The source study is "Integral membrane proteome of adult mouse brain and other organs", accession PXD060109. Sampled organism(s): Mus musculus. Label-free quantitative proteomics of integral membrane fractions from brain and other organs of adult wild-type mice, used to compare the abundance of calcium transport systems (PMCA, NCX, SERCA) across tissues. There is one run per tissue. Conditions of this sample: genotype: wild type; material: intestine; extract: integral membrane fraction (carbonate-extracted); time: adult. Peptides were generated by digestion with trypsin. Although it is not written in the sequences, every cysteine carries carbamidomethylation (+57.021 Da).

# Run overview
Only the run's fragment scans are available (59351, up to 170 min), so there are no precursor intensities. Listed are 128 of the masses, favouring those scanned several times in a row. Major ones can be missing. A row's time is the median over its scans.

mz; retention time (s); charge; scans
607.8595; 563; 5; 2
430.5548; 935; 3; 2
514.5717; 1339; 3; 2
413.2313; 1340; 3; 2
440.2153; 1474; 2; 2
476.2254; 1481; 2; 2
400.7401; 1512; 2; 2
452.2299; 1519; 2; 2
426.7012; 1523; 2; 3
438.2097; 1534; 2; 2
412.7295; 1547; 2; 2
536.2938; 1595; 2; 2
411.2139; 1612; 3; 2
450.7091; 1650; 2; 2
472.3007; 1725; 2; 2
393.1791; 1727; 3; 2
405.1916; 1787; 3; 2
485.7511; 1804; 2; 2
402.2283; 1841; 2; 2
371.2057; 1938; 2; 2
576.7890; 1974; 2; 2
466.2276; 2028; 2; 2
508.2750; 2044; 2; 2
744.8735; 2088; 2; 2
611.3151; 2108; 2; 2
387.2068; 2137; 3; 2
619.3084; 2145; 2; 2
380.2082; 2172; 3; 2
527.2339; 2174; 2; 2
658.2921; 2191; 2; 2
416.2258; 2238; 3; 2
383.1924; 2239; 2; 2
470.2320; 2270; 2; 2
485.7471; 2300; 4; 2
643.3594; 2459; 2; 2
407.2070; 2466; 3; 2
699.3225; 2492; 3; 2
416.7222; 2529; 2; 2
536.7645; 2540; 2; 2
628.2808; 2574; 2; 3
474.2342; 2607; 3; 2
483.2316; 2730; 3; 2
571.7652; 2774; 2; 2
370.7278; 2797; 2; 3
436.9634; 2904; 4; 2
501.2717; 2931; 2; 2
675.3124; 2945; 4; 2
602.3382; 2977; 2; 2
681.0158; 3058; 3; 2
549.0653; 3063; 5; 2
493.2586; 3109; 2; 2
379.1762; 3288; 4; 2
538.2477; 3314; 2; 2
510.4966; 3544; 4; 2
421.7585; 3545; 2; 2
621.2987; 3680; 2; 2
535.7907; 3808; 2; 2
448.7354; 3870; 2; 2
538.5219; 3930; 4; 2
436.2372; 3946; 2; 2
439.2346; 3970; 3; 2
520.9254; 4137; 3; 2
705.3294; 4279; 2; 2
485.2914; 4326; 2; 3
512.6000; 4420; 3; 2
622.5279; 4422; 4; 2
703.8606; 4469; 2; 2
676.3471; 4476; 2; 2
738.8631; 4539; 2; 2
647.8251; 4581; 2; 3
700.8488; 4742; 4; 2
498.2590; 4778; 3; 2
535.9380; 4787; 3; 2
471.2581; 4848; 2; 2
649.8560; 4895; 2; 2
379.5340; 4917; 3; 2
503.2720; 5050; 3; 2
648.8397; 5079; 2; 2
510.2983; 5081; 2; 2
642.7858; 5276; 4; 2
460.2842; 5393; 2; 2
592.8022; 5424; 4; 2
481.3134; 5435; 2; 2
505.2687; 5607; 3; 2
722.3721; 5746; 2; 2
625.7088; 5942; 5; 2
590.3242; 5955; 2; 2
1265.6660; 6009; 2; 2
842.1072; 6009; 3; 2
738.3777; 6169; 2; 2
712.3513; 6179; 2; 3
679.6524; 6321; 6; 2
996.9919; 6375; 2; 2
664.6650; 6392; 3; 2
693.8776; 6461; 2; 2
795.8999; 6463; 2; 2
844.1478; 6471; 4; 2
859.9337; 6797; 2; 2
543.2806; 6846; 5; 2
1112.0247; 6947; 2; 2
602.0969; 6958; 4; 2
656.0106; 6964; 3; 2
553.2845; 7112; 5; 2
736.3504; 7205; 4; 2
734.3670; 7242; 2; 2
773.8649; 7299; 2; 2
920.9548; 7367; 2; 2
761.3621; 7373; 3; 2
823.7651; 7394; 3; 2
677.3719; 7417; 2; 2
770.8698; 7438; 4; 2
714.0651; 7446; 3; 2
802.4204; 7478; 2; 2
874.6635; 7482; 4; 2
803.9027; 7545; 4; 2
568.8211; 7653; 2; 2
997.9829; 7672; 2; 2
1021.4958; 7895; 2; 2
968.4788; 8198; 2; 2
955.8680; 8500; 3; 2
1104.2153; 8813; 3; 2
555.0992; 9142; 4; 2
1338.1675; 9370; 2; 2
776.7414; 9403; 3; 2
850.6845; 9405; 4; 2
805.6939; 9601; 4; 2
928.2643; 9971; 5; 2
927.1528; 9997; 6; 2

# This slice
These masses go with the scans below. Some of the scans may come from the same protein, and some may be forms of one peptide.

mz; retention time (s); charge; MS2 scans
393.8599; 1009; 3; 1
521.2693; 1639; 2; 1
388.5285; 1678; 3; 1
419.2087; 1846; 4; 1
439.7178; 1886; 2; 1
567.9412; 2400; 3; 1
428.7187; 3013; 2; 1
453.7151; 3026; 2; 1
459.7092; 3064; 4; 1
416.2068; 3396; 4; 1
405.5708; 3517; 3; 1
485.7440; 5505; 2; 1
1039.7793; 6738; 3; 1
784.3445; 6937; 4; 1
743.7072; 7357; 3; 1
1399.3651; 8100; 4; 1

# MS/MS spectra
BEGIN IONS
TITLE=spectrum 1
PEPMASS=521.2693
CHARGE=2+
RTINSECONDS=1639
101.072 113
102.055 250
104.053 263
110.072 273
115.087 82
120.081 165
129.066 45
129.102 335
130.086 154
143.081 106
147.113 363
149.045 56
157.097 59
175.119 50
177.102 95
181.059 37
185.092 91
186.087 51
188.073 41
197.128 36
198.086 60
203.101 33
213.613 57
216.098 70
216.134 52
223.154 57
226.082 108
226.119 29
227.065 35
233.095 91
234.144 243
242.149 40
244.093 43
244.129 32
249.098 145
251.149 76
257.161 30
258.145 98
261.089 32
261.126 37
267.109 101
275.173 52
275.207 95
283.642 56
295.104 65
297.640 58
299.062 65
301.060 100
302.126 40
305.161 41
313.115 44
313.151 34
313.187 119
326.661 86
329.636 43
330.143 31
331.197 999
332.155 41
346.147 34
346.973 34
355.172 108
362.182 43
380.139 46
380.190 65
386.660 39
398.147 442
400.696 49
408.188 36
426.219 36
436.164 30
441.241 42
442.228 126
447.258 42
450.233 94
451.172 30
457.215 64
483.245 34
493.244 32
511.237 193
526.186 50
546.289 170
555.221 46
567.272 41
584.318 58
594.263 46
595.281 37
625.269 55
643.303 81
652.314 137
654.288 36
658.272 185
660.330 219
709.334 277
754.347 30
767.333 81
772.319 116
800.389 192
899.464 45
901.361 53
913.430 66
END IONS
Best candidate: AAVSEHGDKK
Conf.: 0.99
From: Sodium/potassium-transporting ATPase subunit alpha-1 (Atp1a1, Q8VDN2)
Peak annotations: y1+ (147.11) | y2+ (275.21) | y4+ (447.26) | y5+ (584.32) | y7+ (800.39) | y7++ (400.70) | y8+ (899.46) | y8++ (450.23) | b2+ (143.08) | b3+ (242.15) | b6+ (595.28) | b7+ (652.31) | b7++ (326.66) | b8+ (767.33) | y1-H2O+ (129.10) | y1-NH3+ (130.09) | a2+ (115.09) | E immonium (102.06) | H immonium (110.07)

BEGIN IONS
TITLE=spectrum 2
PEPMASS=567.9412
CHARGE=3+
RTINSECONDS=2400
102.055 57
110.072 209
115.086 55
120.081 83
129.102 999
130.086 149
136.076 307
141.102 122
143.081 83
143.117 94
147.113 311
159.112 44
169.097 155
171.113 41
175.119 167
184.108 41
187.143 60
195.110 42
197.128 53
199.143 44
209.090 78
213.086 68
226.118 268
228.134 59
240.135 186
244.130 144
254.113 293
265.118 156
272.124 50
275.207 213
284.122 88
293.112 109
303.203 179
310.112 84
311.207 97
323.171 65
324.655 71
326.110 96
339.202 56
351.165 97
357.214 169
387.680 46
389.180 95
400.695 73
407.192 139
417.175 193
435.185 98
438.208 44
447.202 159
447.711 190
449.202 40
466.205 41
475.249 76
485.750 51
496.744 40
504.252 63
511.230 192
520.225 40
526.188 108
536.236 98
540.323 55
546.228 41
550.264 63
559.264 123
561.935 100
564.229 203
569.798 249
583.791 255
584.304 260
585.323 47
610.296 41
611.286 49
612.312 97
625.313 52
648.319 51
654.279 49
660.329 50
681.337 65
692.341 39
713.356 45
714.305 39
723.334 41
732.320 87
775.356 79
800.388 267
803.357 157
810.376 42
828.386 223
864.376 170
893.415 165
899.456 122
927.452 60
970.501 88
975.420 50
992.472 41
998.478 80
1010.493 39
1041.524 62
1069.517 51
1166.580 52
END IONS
Relative to scan 1, this peptide measures about 660.28 Da heavier. The peaks in common include that scan's y1+, y2+, y7+, y7++ and y8+. Moved by the same mass: that scan's b2+ to 803.36 (b7+ here).
Best candidate: [Formyl]-DKYEPAAVSEHGDKK
Conf.: 0.50
Runners-up: anything else, 0.50
From: Sodium/potassium-transporting ATPase subunit alpha-1 (Atp1a1, Q8VDN2), if the peptide is right
Peak annotations: y1+ (147.11) | y2+ (275.21) | y6+ (713.36) | y7+ (800.39) | y7++ (400.70) | y8+ (899.46) | y9+ (970.50) | y9++ (485.75) | y10+ (1041.52) | y11++ (569.80) | b2+ (272.12) | b3+ (435.19) | b4+ (564.23) | b6+ (732.32) | b7+ (803.36) | b13++ (714.31) | y1-H2O+ (129.10) | y1-NH3+ (130.09) | y12-H2O++ (625.31) | b2-H2O+ (254.11) | b3-H2O+ (417.18) | b3-H2O++ (209.09) | a2+ (244.13) | a3+ (407.19) | a4+ (536.24) | a7+ (775.36) | p-H2O+++ (561.94) | PAA internal (240.14) | HGD internal (310.11) | PAAV internal (339.20) | HGDK internal (438.21) | E immonium (102.06) | H immonium (110.07) | Y immonium (136.08)

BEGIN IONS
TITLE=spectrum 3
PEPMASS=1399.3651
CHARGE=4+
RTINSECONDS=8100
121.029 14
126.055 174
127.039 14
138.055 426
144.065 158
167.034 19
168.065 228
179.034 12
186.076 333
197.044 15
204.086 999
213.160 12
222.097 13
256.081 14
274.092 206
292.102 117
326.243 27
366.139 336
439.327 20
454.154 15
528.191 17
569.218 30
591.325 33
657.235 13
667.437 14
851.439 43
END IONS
Best candidate: not identified

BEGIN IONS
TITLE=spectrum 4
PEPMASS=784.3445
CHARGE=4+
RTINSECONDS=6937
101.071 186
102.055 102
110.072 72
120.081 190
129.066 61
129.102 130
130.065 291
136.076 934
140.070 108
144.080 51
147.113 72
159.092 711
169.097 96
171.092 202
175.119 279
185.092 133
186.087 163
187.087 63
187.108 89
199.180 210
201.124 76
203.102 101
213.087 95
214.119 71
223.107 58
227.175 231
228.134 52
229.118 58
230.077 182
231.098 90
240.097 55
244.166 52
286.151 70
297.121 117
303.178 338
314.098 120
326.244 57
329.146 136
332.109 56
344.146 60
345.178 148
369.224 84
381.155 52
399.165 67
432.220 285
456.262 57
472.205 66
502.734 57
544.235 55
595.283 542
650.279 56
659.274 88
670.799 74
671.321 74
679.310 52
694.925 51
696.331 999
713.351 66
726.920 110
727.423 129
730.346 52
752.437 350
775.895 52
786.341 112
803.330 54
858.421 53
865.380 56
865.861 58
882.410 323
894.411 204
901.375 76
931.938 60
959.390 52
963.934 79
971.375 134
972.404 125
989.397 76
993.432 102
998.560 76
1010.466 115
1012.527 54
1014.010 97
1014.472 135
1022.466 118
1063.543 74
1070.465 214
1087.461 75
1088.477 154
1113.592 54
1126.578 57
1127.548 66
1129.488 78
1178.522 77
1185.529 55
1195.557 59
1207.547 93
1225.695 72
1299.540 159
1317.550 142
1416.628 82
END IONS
Best candidate: ETWDDRWVNDVEDSYGQQWTYEQGK
Conf.: 0.90
From: a variant or close relative of Sodium/potassium-transporting ATPase subunit alpha-1 (Atp1a1, Q8VDN2)
Peak annotations: y1+ (147.11) | b2+ (231.10) | b6+ (803.33) | b8+ (1088.48) | b10+ (1317.55) | b10++ (659.27) | b11+ (1416.63) | y1-H2O+ (129.10) | y2-NH3+ (187.11) | y8-NH3+ (1022.47) | y10-NH3+ (1207.55) | y13-H2O++ (786.34) | b2-H2O+ (213.09) | b3-H2O+ (399.17) | b8-H2O+ (1070.47) | b10-H2O+ (1299.54) | b10-H2O++ (650.28) | b14-NH3++ (865.86) | a1+ (102.06) | a2+ (203.10) | EDS-H2O internal (314.10) | VND internal (329.15) | EDS internal (332.11) | DVE internal (344.15) | Q immonium (101.07) | Y immonium (136.08) | W immonium (159.09)

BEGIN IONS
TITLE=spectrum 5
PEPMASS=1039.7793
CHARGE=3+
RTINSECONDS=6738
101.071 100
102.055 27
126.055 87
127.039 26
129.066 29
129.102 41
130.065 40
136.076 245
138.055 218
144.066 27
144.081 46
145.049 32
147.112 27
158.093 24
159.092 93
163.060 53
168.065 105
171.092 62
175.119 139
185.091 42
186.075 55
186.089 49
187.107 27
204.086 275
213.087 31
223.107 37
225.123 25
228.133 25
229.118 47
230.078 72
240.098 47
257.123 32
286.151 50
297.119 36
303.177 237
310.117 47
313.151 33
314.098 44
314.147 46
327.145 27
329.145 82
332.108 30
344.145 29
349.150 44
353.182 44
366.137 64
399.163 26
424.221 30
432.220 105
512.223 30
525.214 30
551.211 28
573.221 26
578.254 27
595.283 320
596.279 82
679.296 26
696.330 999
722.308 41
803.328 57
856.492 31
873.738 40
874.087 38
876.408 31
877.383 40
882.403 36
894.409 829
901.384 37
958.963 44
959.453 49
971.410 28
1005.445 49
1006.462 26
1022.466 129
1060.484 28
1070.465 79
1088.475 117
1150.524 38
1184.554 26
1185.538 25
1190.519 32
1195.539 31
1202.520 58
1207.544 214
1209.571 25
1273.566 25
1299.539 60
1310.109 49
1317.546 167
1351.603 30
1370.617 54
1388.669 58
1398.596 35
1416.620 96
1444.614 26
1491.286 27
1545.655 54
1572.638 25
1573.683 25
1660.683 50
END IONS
Compared with scan 4, this peptide measures about 17.03 Da lighter. Shared peaks include that scan's b6+, b8+, b10+, b11+ and y1+.
Best candidate: ETWDDRWVNDVEDSYGQQWTYEQ[Ammonia-loss]GK
Conf.: 0.60
Runners-up: anything else, 0.40
From: a variant or close relative of Sodium/potassium-transporting ATPase subunit alpha-1 (Atp1a1, Q8VDN2), if the peptide is right
Peak annotations: y1+ (147.11) | y7+ (894.41) | y8+ (1022.47) | y9+ (1150.52) | y10+ (1207.54) | y11+ (1370.62) | y13+ (1572.64) | b6+ (803.33) | b8+ (1088.48) | b9+ (1202.52) | b10+ (1317.55) | b11+ (1416.62) | b12+ (1545.66) | b13+ (1660.68) | y1-H2O+ (129.10) | y2-NH3+ (187.11) | y7-NH3+ (877.38) | y8-NH3+ (1005.45) | y10-NH3+ (1190.52) | b2-H2O+ (213.09) | b3-H2O+ (399.16) | b7-H2O+ (971.41) | b8-H2O+ (1070.47) | b10-H2O+ (1299.54) | b11-H2O+ (1398.60) | a1+ (102.06) | a8+ (1060.48) | EDS-H2O internal (314.10) | GQQ internal (314.15) | VND internal (329.15) | EDS internal (332.11) | DVE internal (344.15) | YGQ internal (349.15) | Q immonium (101.07) | Y immonium (136.08) | W immonium (159.09)

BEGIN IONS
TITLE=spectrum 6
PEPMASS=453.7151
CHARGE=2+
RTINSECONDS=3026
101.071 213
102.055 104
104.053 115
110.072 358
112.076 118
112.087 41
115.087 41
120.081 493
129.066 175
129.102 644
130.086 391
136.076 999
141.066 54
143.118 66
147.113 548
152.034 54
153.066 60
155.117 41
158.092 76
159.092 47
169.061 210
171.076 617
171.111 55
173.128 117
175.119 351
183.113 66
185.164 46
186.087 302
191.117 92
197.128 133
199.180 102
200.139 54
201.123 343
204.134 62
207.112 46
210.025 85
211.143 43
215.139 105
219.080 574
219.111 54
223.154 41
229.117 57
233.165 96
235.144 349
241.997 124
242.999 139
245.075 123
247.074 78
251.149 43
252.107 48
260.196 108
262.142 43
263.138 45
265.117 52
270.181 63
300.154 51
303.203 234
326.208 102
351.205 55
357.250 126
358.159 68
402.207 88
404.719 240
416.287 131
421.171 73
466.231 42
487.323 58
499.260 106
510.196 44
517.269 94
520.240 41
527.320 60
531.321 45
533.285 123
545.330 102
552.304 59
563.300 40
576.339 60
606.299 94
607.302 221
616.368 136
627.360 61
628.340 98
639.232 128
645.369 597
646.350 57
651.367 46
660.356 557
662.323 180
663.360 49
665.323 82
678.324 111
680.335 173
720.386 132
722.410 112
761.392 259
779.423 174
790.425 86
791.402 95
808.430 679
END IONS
Best candidate: DMDELK[Formyl]K
Conf.: 0.90
From: Sodium/potassium-transporting ATPase subunit alpha-1 (Atp1a1, Q8VDN2)
Peak annotations: y1+ (147.11) | y2+ (303.20) | y3+ (416.29) | y4+ (545.33) | y5+ (660.36) | y6+ (791.40) | b2+ (247.07) | y1-H2O+ (129.10) | y1-NH3+ (130.09) | y4-H2O+ (527.32) | a2+ (219.08) | E immonium (102.06) | M immonium (104.05)

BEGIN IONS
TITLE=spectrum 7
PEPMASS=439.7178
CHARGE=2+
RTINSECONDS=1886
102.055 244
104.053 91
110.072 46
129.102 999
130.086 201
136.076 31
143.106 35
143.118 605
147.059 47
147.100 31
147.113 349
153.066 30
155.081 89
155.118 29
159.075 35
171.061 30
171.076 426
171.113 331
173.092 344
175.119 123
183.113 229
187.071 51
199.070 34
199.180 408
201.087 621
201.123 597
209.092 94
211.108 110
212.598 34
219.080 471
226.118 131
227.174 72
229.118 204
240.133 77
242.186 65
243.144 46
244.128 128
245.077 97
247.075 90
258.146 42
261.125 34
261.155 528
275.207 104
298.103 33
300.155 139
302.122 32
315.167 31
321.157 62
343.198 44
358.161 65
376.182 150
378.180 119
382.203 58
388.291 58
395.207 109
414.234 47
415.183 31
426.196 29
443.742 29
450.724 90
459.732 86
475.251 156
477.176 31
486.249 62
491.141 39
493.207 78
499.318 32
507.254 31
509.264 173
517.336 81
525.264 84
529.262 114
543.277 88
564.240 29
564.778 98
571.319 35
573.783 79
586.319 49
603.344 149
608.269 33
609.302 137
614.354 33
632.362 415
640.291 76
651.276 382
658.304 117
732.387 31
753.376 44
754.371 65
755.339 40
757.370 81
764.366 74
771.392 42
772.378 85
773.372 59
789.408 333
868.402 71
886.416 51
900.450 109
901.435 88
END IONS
Against scan 6, the neutral mass is about 27.99 Da lighter. Shared peaks include that scan's b2+ and y1+. Shifted by that mass: scan 6's y2+ to 275.21, y3+ to 388.29, y4+ to 517.34, y5+ to 632.36.
Best candidate: DMDELKK
Conf.: 0.99
From: Sodium/potassium-transporting ATPase subunit alpha-1 (Atp1a1, Q8VDN2)
Peak annotations: y1+ (147.11) | y2+ (275.21) | y3+ (388.29) | y4+ (517.34) | y5+ (632.36) | y6++ (382.20) | b2+ (247.08) | b4+ (491.14) | y1-H2O+ (129.10) | y1-NH3+ (130.09) | y4-H2O+ (499.32) | y5-H2O+ (614.35) | a2+ (219.08) | E immonium (102.06) | M immonium (104.05)
Probably co-isolated: VAEVEGEKVDNK (3+, m/z 439.56): b2+ (171.11) | y2+ (261.16) | b3+ (300.16) | y3+ (376.18) | y4+ (475.25) | y5+ (603.34) | y6+ (732.39) | y7+ (789.41)

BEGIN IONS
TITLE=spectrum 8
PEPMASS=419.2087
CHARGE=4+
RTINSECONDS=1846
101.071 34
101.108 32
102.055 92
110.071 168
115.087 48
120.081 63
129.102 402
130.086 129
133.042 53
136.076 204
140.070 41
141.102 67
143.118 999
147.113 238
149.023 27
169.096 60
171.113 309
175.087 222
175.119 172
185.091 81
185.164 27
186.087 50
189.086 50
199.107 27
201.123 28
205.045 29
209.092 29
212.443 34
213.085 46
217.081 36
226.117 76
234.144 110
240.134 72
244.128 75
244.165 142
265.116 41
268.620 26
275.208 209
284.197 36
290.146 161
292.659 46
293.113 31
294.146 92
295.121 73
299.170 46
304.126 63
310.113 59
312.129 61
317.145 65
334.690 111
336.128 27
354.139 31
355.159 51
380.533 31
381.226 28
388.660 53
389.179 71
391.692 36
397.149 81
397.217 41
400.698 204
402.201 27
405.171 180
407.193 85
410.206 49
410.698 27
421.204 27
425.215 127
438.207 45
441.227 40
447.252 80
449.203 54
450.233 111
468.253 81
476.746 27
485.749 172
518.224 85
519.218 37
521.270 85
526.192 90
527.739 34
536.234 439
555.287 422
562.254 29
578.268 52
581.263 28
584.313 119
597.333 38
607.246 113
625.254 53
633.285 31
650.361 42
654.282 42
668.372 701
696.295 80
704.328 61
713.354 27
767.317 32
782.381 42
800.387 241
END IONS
Compared with scan 1, this peptide measures about 632.28 Da heavier. Shared peaks include scan 1's y1+, y2+, y4+, y5+, y7+, y7++ and y8++.
Best candidate: DKYEPAAVSEHGDKK
Conf.: 0.99
From: Sodium/potassium-transporting ATPase subunit alpha-1 (Atp1a1, Q8VDN2)
Peak annotations: y1+ (147.11) | y2+ (275.21) | y4+ (447.25) | y5+ (584.31) | y5++ (292.66) | y6+ (713.35) | y7+ (800.39) | y7++ (400.70) | y8++ (450.23) | y9++ (485.75) | y10++ (521.27) | b2+ (244.13) | b3+ (407.19) | b4+ (536.23) | b4++ (268.62) | b5+ (633.29) | b5++ (317.15) | b6+ (704.33) | y1-H2O+ (129.10) | y1-NH3+ (130.09) | y7-H2O+ (782.38) | y7-H2O++ (391.69) | y8-H2O++ (441.23) | y9-H2O++ (476.75) | b2-H2O+ (226.12) | b3-H2O+ (389.18) | b4-H2O+ (518.22) | PAA internal (240.13) | HGD internal (310.11) | SEH-H2O internal (336.13) | SEH internal (354.14) | KYE internal (421.20) | HGDK internal (438.21) | K immonium (101.11) | E immonium (102.06) | H immonium (110.07) | Y immonium (136.08)

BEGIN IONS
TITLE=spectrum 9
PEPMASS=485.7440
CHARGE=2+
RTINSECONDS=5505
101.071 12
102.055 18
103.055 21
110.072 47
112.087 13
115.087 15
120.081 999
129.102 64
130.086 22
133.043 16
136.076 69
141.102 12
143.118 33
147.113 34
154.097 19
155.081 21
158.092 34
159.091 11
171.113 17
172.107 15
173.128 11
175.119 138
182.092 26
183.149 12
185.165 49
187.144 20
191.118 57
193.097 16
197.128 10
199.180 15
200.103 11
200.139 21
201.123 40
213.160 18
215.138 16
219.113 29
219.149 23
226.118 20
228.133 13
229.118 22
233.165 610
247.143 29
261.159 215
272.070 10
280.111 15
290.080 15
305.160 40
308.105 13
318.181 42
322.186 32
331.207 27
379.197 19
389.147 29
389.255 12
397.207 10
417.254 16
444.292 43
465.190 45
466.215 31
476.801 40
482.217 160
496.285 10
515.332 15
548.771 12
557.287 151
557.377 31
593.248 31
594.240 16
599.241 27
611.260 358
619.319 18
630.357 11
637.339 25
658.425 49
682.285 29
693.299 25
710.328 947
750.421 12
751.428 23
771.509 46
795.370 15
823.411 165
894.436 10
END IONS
Best candidate: FLVECFR
Conf.: 0.99
From: Guanine nucleotide-binding protein subunit alpha-13 (Gna13, P27601)
Peak annotations: y1+ (175.12) | y2+ (322.19) | y3+ (482.22) | y4+ (611.26) | y5+ (710.33) | y6+ (823.41) | b2+ (261.16) | y1-NH3+ (158.09) | y2-NH3+ (305.16) | y3-NH3+ (465.19) | y4-H2O+ (593.25) | y5-NH3+ (693.30) | a2+ (233.17) | LV-CO internal (185.17) | VE-CO internal (201.12) | LV internal (213.16) | VE internal (229.12) | EC-H2O internal (272.07) | CF-CO internal (280.11) | EC internal (290.08) | CF internal (308.11) | VEC internal (389.15) | E immonium (102.06) | R-NH3 immonium (112.09) | F immonium (120.08) | C(cam) immonium (133.04)

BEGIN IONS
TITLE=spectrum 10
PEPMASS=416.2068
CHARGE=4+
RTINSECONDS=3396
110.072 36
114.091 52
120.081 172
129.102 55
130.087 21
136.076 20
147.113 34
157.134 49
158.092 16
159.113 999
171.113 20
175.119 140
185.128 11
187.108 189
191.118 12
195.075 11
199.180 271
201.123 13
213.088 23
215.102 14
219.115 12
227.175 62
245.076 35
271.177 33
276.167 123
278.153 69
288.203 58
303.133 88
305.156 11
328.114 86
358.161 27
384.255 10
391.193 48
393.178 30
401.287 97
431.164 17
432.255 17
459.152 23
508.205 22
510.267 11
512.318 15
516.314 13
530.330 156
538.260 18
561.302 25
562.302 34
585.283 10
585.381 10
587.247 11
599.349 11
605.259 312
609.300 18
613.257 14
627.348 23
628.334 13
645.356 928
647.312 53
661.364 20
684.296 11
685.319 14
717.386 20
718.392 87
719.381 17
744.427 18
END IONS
Best candidate: NQLHGDKLM[Oxidation]AFDTR
Conf.: 0.90
From: Guanine nucleotide-binding protein subunit alpha-13 (Gna13, P27601)
Peak annotations: y1+ (175.12) | y2+ (276.17) | y3+ (391.19) | y4+ (538.26) | y5+ (609.30) | y5++ (305.16) | y10++ (585.28) | y1-NH3+ (158.09) | b12-NH3++ (685.32) | H immonium (110.07) | F immonium (120.08)

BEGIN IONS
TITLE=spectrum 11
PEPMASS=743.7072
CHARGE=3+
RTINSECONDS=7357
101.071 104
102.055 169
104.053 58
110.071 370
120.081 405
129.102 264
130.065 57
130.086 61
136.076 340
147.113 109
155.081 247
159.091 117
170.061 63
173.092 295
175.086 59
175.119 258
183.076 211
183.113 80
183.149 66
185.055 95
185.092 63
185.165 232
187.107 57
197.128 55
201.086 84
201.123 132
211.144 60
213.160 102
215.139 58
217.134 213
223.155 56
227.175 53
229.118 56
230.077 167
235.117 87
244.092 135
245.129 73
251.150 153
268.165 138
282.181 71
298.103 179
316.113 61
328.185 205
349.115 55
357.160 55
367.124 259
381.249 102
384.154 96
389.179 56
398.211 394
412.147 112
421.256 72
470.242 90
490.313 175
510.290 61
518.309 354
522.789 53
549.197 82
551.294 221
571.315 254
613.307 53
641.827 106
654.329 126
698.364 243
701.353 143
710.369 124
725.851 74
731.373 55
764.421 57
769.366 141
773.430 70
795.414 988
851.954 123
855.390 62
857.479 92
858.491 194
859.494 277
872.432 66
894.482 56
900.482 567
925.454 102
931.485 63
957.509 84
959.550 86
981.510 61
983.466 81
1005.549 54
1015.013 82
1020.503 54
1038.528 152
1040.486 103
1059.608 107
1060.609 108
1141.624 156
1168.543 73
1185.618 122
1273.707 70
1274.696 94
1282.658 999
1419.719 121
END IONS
Best candidate: EADNPGILHPFGSVPFGYGVR
Conf.: 0.99
From: Sterol 26-hydroxylase, mitochondrial (Cyp27a1, Q9DBG1)
Peak annotations: y1+ (175.12) | y5+ (551.29) | y6+ (698.36) | y7+ (795.41) | y7++ (398.21) | y8+ (894.48) | y9+ (981.51) | y10+ (1038.53) | y11+ (1185.62) | y12+ (1282.66) | y12++ (641.83) | y13+ (1419.72) | y13++ (710.37) | y16++ (851.95) | y17++ (900.48) | y18++ (957.51) | y19++ (1015.01) | b2+ (201.09) | b3+ (316.11) | y13-H2O++ (701.35) | b2-H2O+ (183.08) | b3-H2O+ (298.10) | b4-H2O+ (412.15) | a1+ (102.06) | a2+ (173.09) | PG internal (155.08) | SV internal (187.11) | VP internal (197.13) | PF-CO internal (217.13) | LH-CO internal (223.16) | IL internal (227.18) | DN internal (230.08) | HP internal (235.12) | PF internal (245.13) | LH internal (251.15) | PGI internal (268.17) | PGIL internal (381.25) | DNPG internal (384.15) | PFGS internal (389.18) | GILH internal (421.26) | PGILH internal (518.31) | H immonium (110.07) | F immonium (120.08) | Y immonium (136.08)

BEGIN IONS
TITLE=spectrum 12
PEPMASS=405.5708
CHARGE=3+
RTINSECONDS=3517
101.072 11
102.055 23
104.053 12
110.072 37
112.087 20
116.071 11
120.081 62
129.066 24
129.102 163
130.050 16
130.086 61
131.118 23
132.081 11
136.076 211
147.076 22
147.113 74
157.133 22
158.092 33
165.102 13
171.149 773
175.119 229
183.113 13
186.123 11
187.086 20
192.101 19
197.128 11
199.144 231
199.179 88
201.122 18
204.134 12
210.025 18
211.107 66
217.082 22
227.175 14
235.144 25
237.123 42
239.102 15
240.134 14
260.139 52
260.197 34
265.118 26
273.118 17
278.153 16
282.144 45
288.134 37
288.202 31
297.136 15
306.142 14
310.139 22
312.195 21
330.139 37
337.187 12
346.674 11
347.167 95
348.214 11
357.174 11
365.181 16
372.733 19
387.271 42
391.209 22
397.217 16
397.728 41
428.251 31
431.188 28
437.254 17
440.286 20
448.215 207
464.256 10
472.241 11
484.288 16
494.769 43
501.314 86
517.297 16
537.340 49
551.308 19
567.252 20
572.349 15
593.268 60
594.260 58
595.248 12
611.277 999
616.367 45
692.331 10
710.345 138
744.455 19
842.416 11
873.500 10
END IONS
Best candidate: LIDEKVQELK
Conf.: 0.90
From: Sterol 26-hydroxylase, mitochondrial (Cyp27a1, Q9DBG1)
Peak annotations: y1+ (147.11) | y2+ (260.20) | y4+ (517.30) | y5+ (616.37) | y6+ (744.46) | y6++ (372.73) | y7+ (873.50) | y7++ (437.25) | y8++ (494.77) | y9++ (551.31) | b2+ (227.18) | y1-H2O+ (129.10) | y1-NH3+ (130.09) | y7-H2O++ (428.25) | a2+ (199.18) | Q immonium (101.07) | E immonium (102.06)

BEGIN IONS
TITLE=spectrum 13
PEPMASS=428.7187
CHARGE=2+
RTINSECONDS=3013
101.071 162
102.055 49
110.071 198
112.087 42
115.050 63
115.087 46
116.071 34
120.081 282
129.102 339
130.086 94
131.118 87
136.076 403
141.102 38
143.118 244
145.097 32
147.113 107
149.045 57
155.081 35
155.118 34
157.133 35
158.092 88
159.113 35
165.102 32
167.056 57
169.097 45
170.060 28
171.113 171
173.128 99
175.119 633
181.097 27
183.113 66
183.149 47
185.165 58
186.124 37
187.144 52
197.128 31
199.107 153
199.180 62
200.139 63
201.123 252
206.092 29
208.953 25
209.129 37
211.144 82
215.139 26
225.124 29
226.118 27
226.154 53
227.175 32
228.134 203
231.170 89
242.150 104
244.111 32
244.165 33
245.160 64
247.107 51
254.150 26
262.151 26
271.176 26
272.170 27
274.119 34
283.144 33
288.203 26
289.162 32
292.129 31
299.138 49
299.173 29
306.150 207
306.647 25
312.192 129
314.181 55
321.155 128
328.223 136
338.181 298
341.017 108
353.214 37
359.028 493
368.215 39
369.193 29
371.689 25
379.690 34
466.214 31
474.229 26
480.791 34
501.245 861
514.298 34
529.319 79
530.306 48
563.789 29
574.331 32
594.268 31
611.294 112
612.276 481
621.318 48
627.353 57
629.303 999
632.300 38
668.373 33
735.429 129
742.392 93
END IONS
Best candidate: GGLQYYR
Conf.: 0.98
From: Prostaglandin E synthase (Ptges, Q9JM51)
Peak annotations: y1+ (175.12) | y2+ (338.18) | y3+ (501.25) | y4+ (629.30) | y5+ (742.39) | b2+ (115.05) | b3+ (228.13) | y1-NH3+ (158.09) | y2-NH3+ (321.16) | y4-H2O+ (611.29) | y4-NH3+ (612.28) | a3+ (200.14) | GL-CO internal (143.12) | GL internal (171.11) | LQ internal (242.15) | QY internal (292.13) | GLQ internal (299.17) | Q immonium (101.07) | R-NH3 immonium (112.09) | Y immonium (136.08)

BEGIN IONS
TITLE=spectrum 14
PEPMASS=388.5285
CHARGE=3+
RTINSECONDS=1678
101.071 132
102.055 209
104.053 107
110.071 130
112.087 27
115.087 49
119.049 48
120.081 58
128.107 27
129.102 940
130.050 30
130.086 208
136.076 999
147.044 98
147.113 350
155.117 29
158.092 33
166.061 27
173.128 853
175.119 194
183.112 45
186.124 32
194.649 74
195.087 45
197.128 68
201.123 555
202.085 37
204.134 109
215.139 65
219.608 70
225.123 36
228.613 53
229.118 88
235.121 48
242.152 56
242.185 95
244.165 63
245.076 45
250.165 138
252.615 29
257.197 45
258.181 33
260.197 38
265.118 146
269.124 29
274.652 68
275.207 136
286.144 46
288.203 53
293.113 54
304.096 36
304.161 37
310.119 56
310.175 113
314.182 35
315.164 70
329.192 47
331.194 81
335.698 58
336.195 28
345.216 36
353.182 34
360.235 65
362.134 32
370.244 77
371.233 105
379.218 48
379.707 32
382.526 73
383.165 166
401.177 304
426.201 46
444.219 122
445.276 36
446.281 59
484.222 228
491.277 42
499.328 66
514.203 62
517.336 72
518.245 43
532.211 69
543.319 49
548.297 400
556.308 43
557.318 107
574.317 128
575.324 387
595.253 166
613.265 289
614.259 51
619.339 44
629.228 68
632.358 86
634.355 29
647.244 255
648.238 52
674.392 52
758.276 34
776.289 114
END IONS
Against scan 7, the neutral mass is about 285.14 Da heavier. Recurring here: scan 7's y1+, y2+, y4+ and y5+. Shifted by that mass: that scan's b4+ to 776.29 (b6+ here).
Best candidate: ERDMDELKK
Conf.: 0.99
From: Sodium/potassium-transporting ATPase subunit alpha-1 (Atp1a1, Q8VDN2)
Peak annotations: y1+ (147.11) | y2+ (275.21) | y3++ (194.65) | y4+ (517.34) | y5+ (632.36) | b3+ (401.18) | b5+ (647.24) | b6+ (776.29) | y1-H2O+ (129.10) | y1-NH3+ (130.09) | y2-H2O+ (257.20) | y2-NH3+ (258.18) | y4-H2O++ (250.17) | b2-NH3+ (269.12) | b3-H2O+ (383.17) | b4-H2O+ (514.20) | b5-H2O+ (629.23) | b6-H2O+ (758.28) | a1+ (102.06) | p-H2O+++ (382.53) | M immonium (104.05) | R-NH3 immonium (112.09)

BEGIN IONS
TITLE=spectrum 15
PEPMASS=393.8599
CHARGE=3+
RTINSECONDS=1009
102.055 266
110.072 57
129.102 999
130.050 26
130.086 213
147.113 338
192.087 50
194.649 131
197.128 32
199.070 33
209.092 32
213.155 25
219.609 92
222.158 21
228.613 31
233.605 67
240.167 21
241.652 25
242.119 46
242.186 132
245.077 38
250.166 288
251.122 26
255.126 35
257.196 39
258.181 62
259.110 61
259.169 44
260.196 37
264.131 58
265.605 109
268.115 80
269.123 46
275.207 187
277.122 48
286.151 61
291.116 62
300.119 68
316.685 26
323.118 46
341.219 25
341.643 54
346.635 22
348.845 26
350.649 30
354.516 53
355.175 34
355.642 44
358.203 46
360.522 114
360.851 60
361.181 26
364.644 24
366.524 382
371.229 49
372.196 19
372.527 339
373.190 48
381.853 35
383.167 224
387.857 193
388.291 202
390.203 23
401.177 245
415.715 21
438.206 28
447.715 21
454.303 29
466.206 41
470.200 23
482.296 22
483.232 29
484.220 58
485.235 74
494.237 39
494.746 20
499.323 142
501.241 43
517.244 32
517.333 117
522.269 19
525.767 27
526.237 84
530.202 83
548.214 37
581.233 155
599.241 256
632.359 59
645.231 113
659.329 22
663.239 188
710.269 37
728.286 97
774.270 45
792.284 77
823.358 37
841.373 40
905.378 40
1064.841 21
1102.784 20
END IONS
Against scan 14, the neutral mass is about 15.99 Da heavier. The peaks in common include that scan's b3+, y1+, y2+, y3++, y4+ and y5+. Moved by the same mass: that scan's b5+ to 663.24, b6+ to 792.28.
Best candidate: ERDM[Oxidation]DELKK
Conf.: 0.99
From: Sodium/potassium-transporting ATPase subunit alpha-1 (Atp1a1, Q8VDN2)
Peak annotations: y1+ (147.11) | y2+ (275.21) | y3+ (388.29) | y3++ (194.65) | y4+ (517.33) | y4++ (259.17) | y5+ (632.36) | y5++ (316.69) | y6++ (390.20) | y7++ (447.72) | y8++ (525.77) | b2+ (286.15) | b3+ (401.18) | b4+ (548.21) | b5+ (663.24) | b6+ (792.28) | b7+ (905.38) | y1-H2O+ (129.10) | y1-NH3+ (130.09) | y2-H2O+ (257.20) | y2-NH3+ (258.18) | y4-H2O+ (499.32) | y4-H2O++ (250.17) | y6-CH4SO++ (358.20) | y7-CH4SO++ (415.72) | b2-NH3+ (269.12) | b3-H2O+ (383.17) | b3-H2O++ (192.09) | b4-H2O+ (530.20) | b4-H2O++ (265.61) | b5-CH4SO+ (599.24) | b5-H2O+ (645.23) | b5-H2O++ (323.12) | b6-CH4SO+ (728.29) | b6-H2O+ (774.27) | b7-CH4SO+ (841.37) | a1+ (102.06) | p-CH4SO+++ (372.53) | p-H2O+++ (387.86) | LK internal (242.19) | DE internal (245.08) | ELK internal (371.23)

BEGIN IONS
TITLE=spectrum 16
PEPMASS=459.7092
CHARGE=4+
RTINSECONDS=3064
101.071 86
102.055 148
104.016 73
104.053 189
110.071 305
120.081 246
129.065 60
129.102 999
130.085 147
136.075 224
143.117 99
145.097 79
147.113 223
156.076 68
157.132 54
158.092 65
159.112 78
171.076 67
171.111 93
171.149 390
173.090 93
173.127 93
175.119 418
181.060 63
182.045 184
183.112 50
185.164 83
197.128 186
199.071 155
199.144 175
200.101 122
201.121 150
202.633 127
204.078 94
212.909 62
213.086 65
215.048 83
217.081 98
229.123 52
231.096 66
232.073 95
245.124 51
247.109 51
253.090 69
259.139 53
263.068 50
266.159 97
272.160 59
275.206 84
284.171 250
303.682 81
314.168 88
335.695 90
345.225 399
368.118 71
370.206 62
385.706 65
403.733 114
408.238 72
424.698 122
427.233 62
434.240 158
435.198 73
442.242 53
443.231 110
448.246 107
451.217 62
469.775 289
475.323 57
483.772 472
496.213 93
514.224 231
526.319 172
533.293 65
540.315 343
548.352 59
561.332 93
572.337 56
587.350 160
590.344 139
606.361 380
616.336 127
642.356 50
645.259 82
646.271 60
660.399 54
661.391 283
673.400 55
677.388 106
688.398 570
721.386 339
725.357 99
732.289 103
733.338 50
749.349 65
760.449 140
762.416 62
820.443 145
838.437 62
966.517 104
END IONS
Best candidate: DM[Oxidation]DELKKEVSMDDHK
Conf.: 0.90
From: Sodium/potassium-transporting ATPase subunit alpha-1 (Atp1a1, Q8VDN2)
Peak annotations: y1+ (147.11) | y2+ (284.17) | y3++ (200.10) | y4+ (514.22) | y5+ (645.26) | y6+ (732.29) | b2+ (263.07) | y1-H2O+ (129.10) | y1-NH3+ (130.09) | y2-H2O+ (266.16) | y4-H2O+ (496.21) | b2-CH4SO+ (199.07) | E immonium (102.06) | M immonium (104.05) | H immonium (110.07)

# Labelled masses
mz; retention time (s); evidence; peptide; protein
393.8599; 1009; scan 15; ERDM[Oxidation]DELKK; Atp1a1
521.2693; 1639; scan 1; AAVSEHGDKK; Atp1a1
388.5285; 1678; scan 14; ERDMDELKK; Atp1a1
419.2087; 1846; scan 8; DKYEPAAVSEHGDKK; Atp1a1
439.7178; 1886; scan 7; DMDELKK; Atp1a1
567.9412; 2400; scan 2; [Formyl]-DKYEPAAVSEHGDKK (uncertain); Atp1a1, if the peptide is right
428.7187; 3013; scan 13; GGLQYYR; Ptges
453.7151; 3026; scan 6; DMDELK[Formyl]K; Atp1a1
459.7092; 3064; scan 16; DM[Oxidation]DELKKEVSMDDHK; Atp1a1
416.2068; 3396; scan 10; NQLHGDKLM[Oxidation]AFDTR; Gna13
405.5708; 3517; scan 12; LIDEKVQELK; Cyp27a1
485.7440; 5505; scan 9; FLVECFR; Gna13
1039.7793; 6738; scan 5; ETWDDRWVNDVEDSYGQQWTYEQ[Ammonia-loss]GK (uncertain); a variant or close relative of Atp1a1, if the peptide is right
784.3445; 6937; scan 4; ETWDDRWVNDVEDSYGQQWTYEQGK; a variant or close relative of Atp1a1
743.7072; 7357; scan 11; EADNPGILHPFGSVPFGYGVR; Cyp27a1
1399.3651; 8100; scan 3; unknown; -

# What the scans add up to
- Scans 1, 4, 6, 7, 8, 14, 15 and 16: 6 peptides of Sodium/potassium-transporting ATPase subunit alpha-1 (Atp1a1, Q8VDN2) or of its close relatives. Scans 2 and 5 may belong here too.
- Scans 9 and 10: 2 peptides of Guanine nucleotide-binding protein subunit alpha-13 (Gna13, P27601). These scans cover residues 115-128 and 325-331 of its 377 residues.
- Scans 11 and 12: 2 peptides of Sterol 26-hydroxylase, mitochondrial (Cyp27a1, Q9DBG1). These scans cover residues 287-296 and 457-477 of its 533 residues.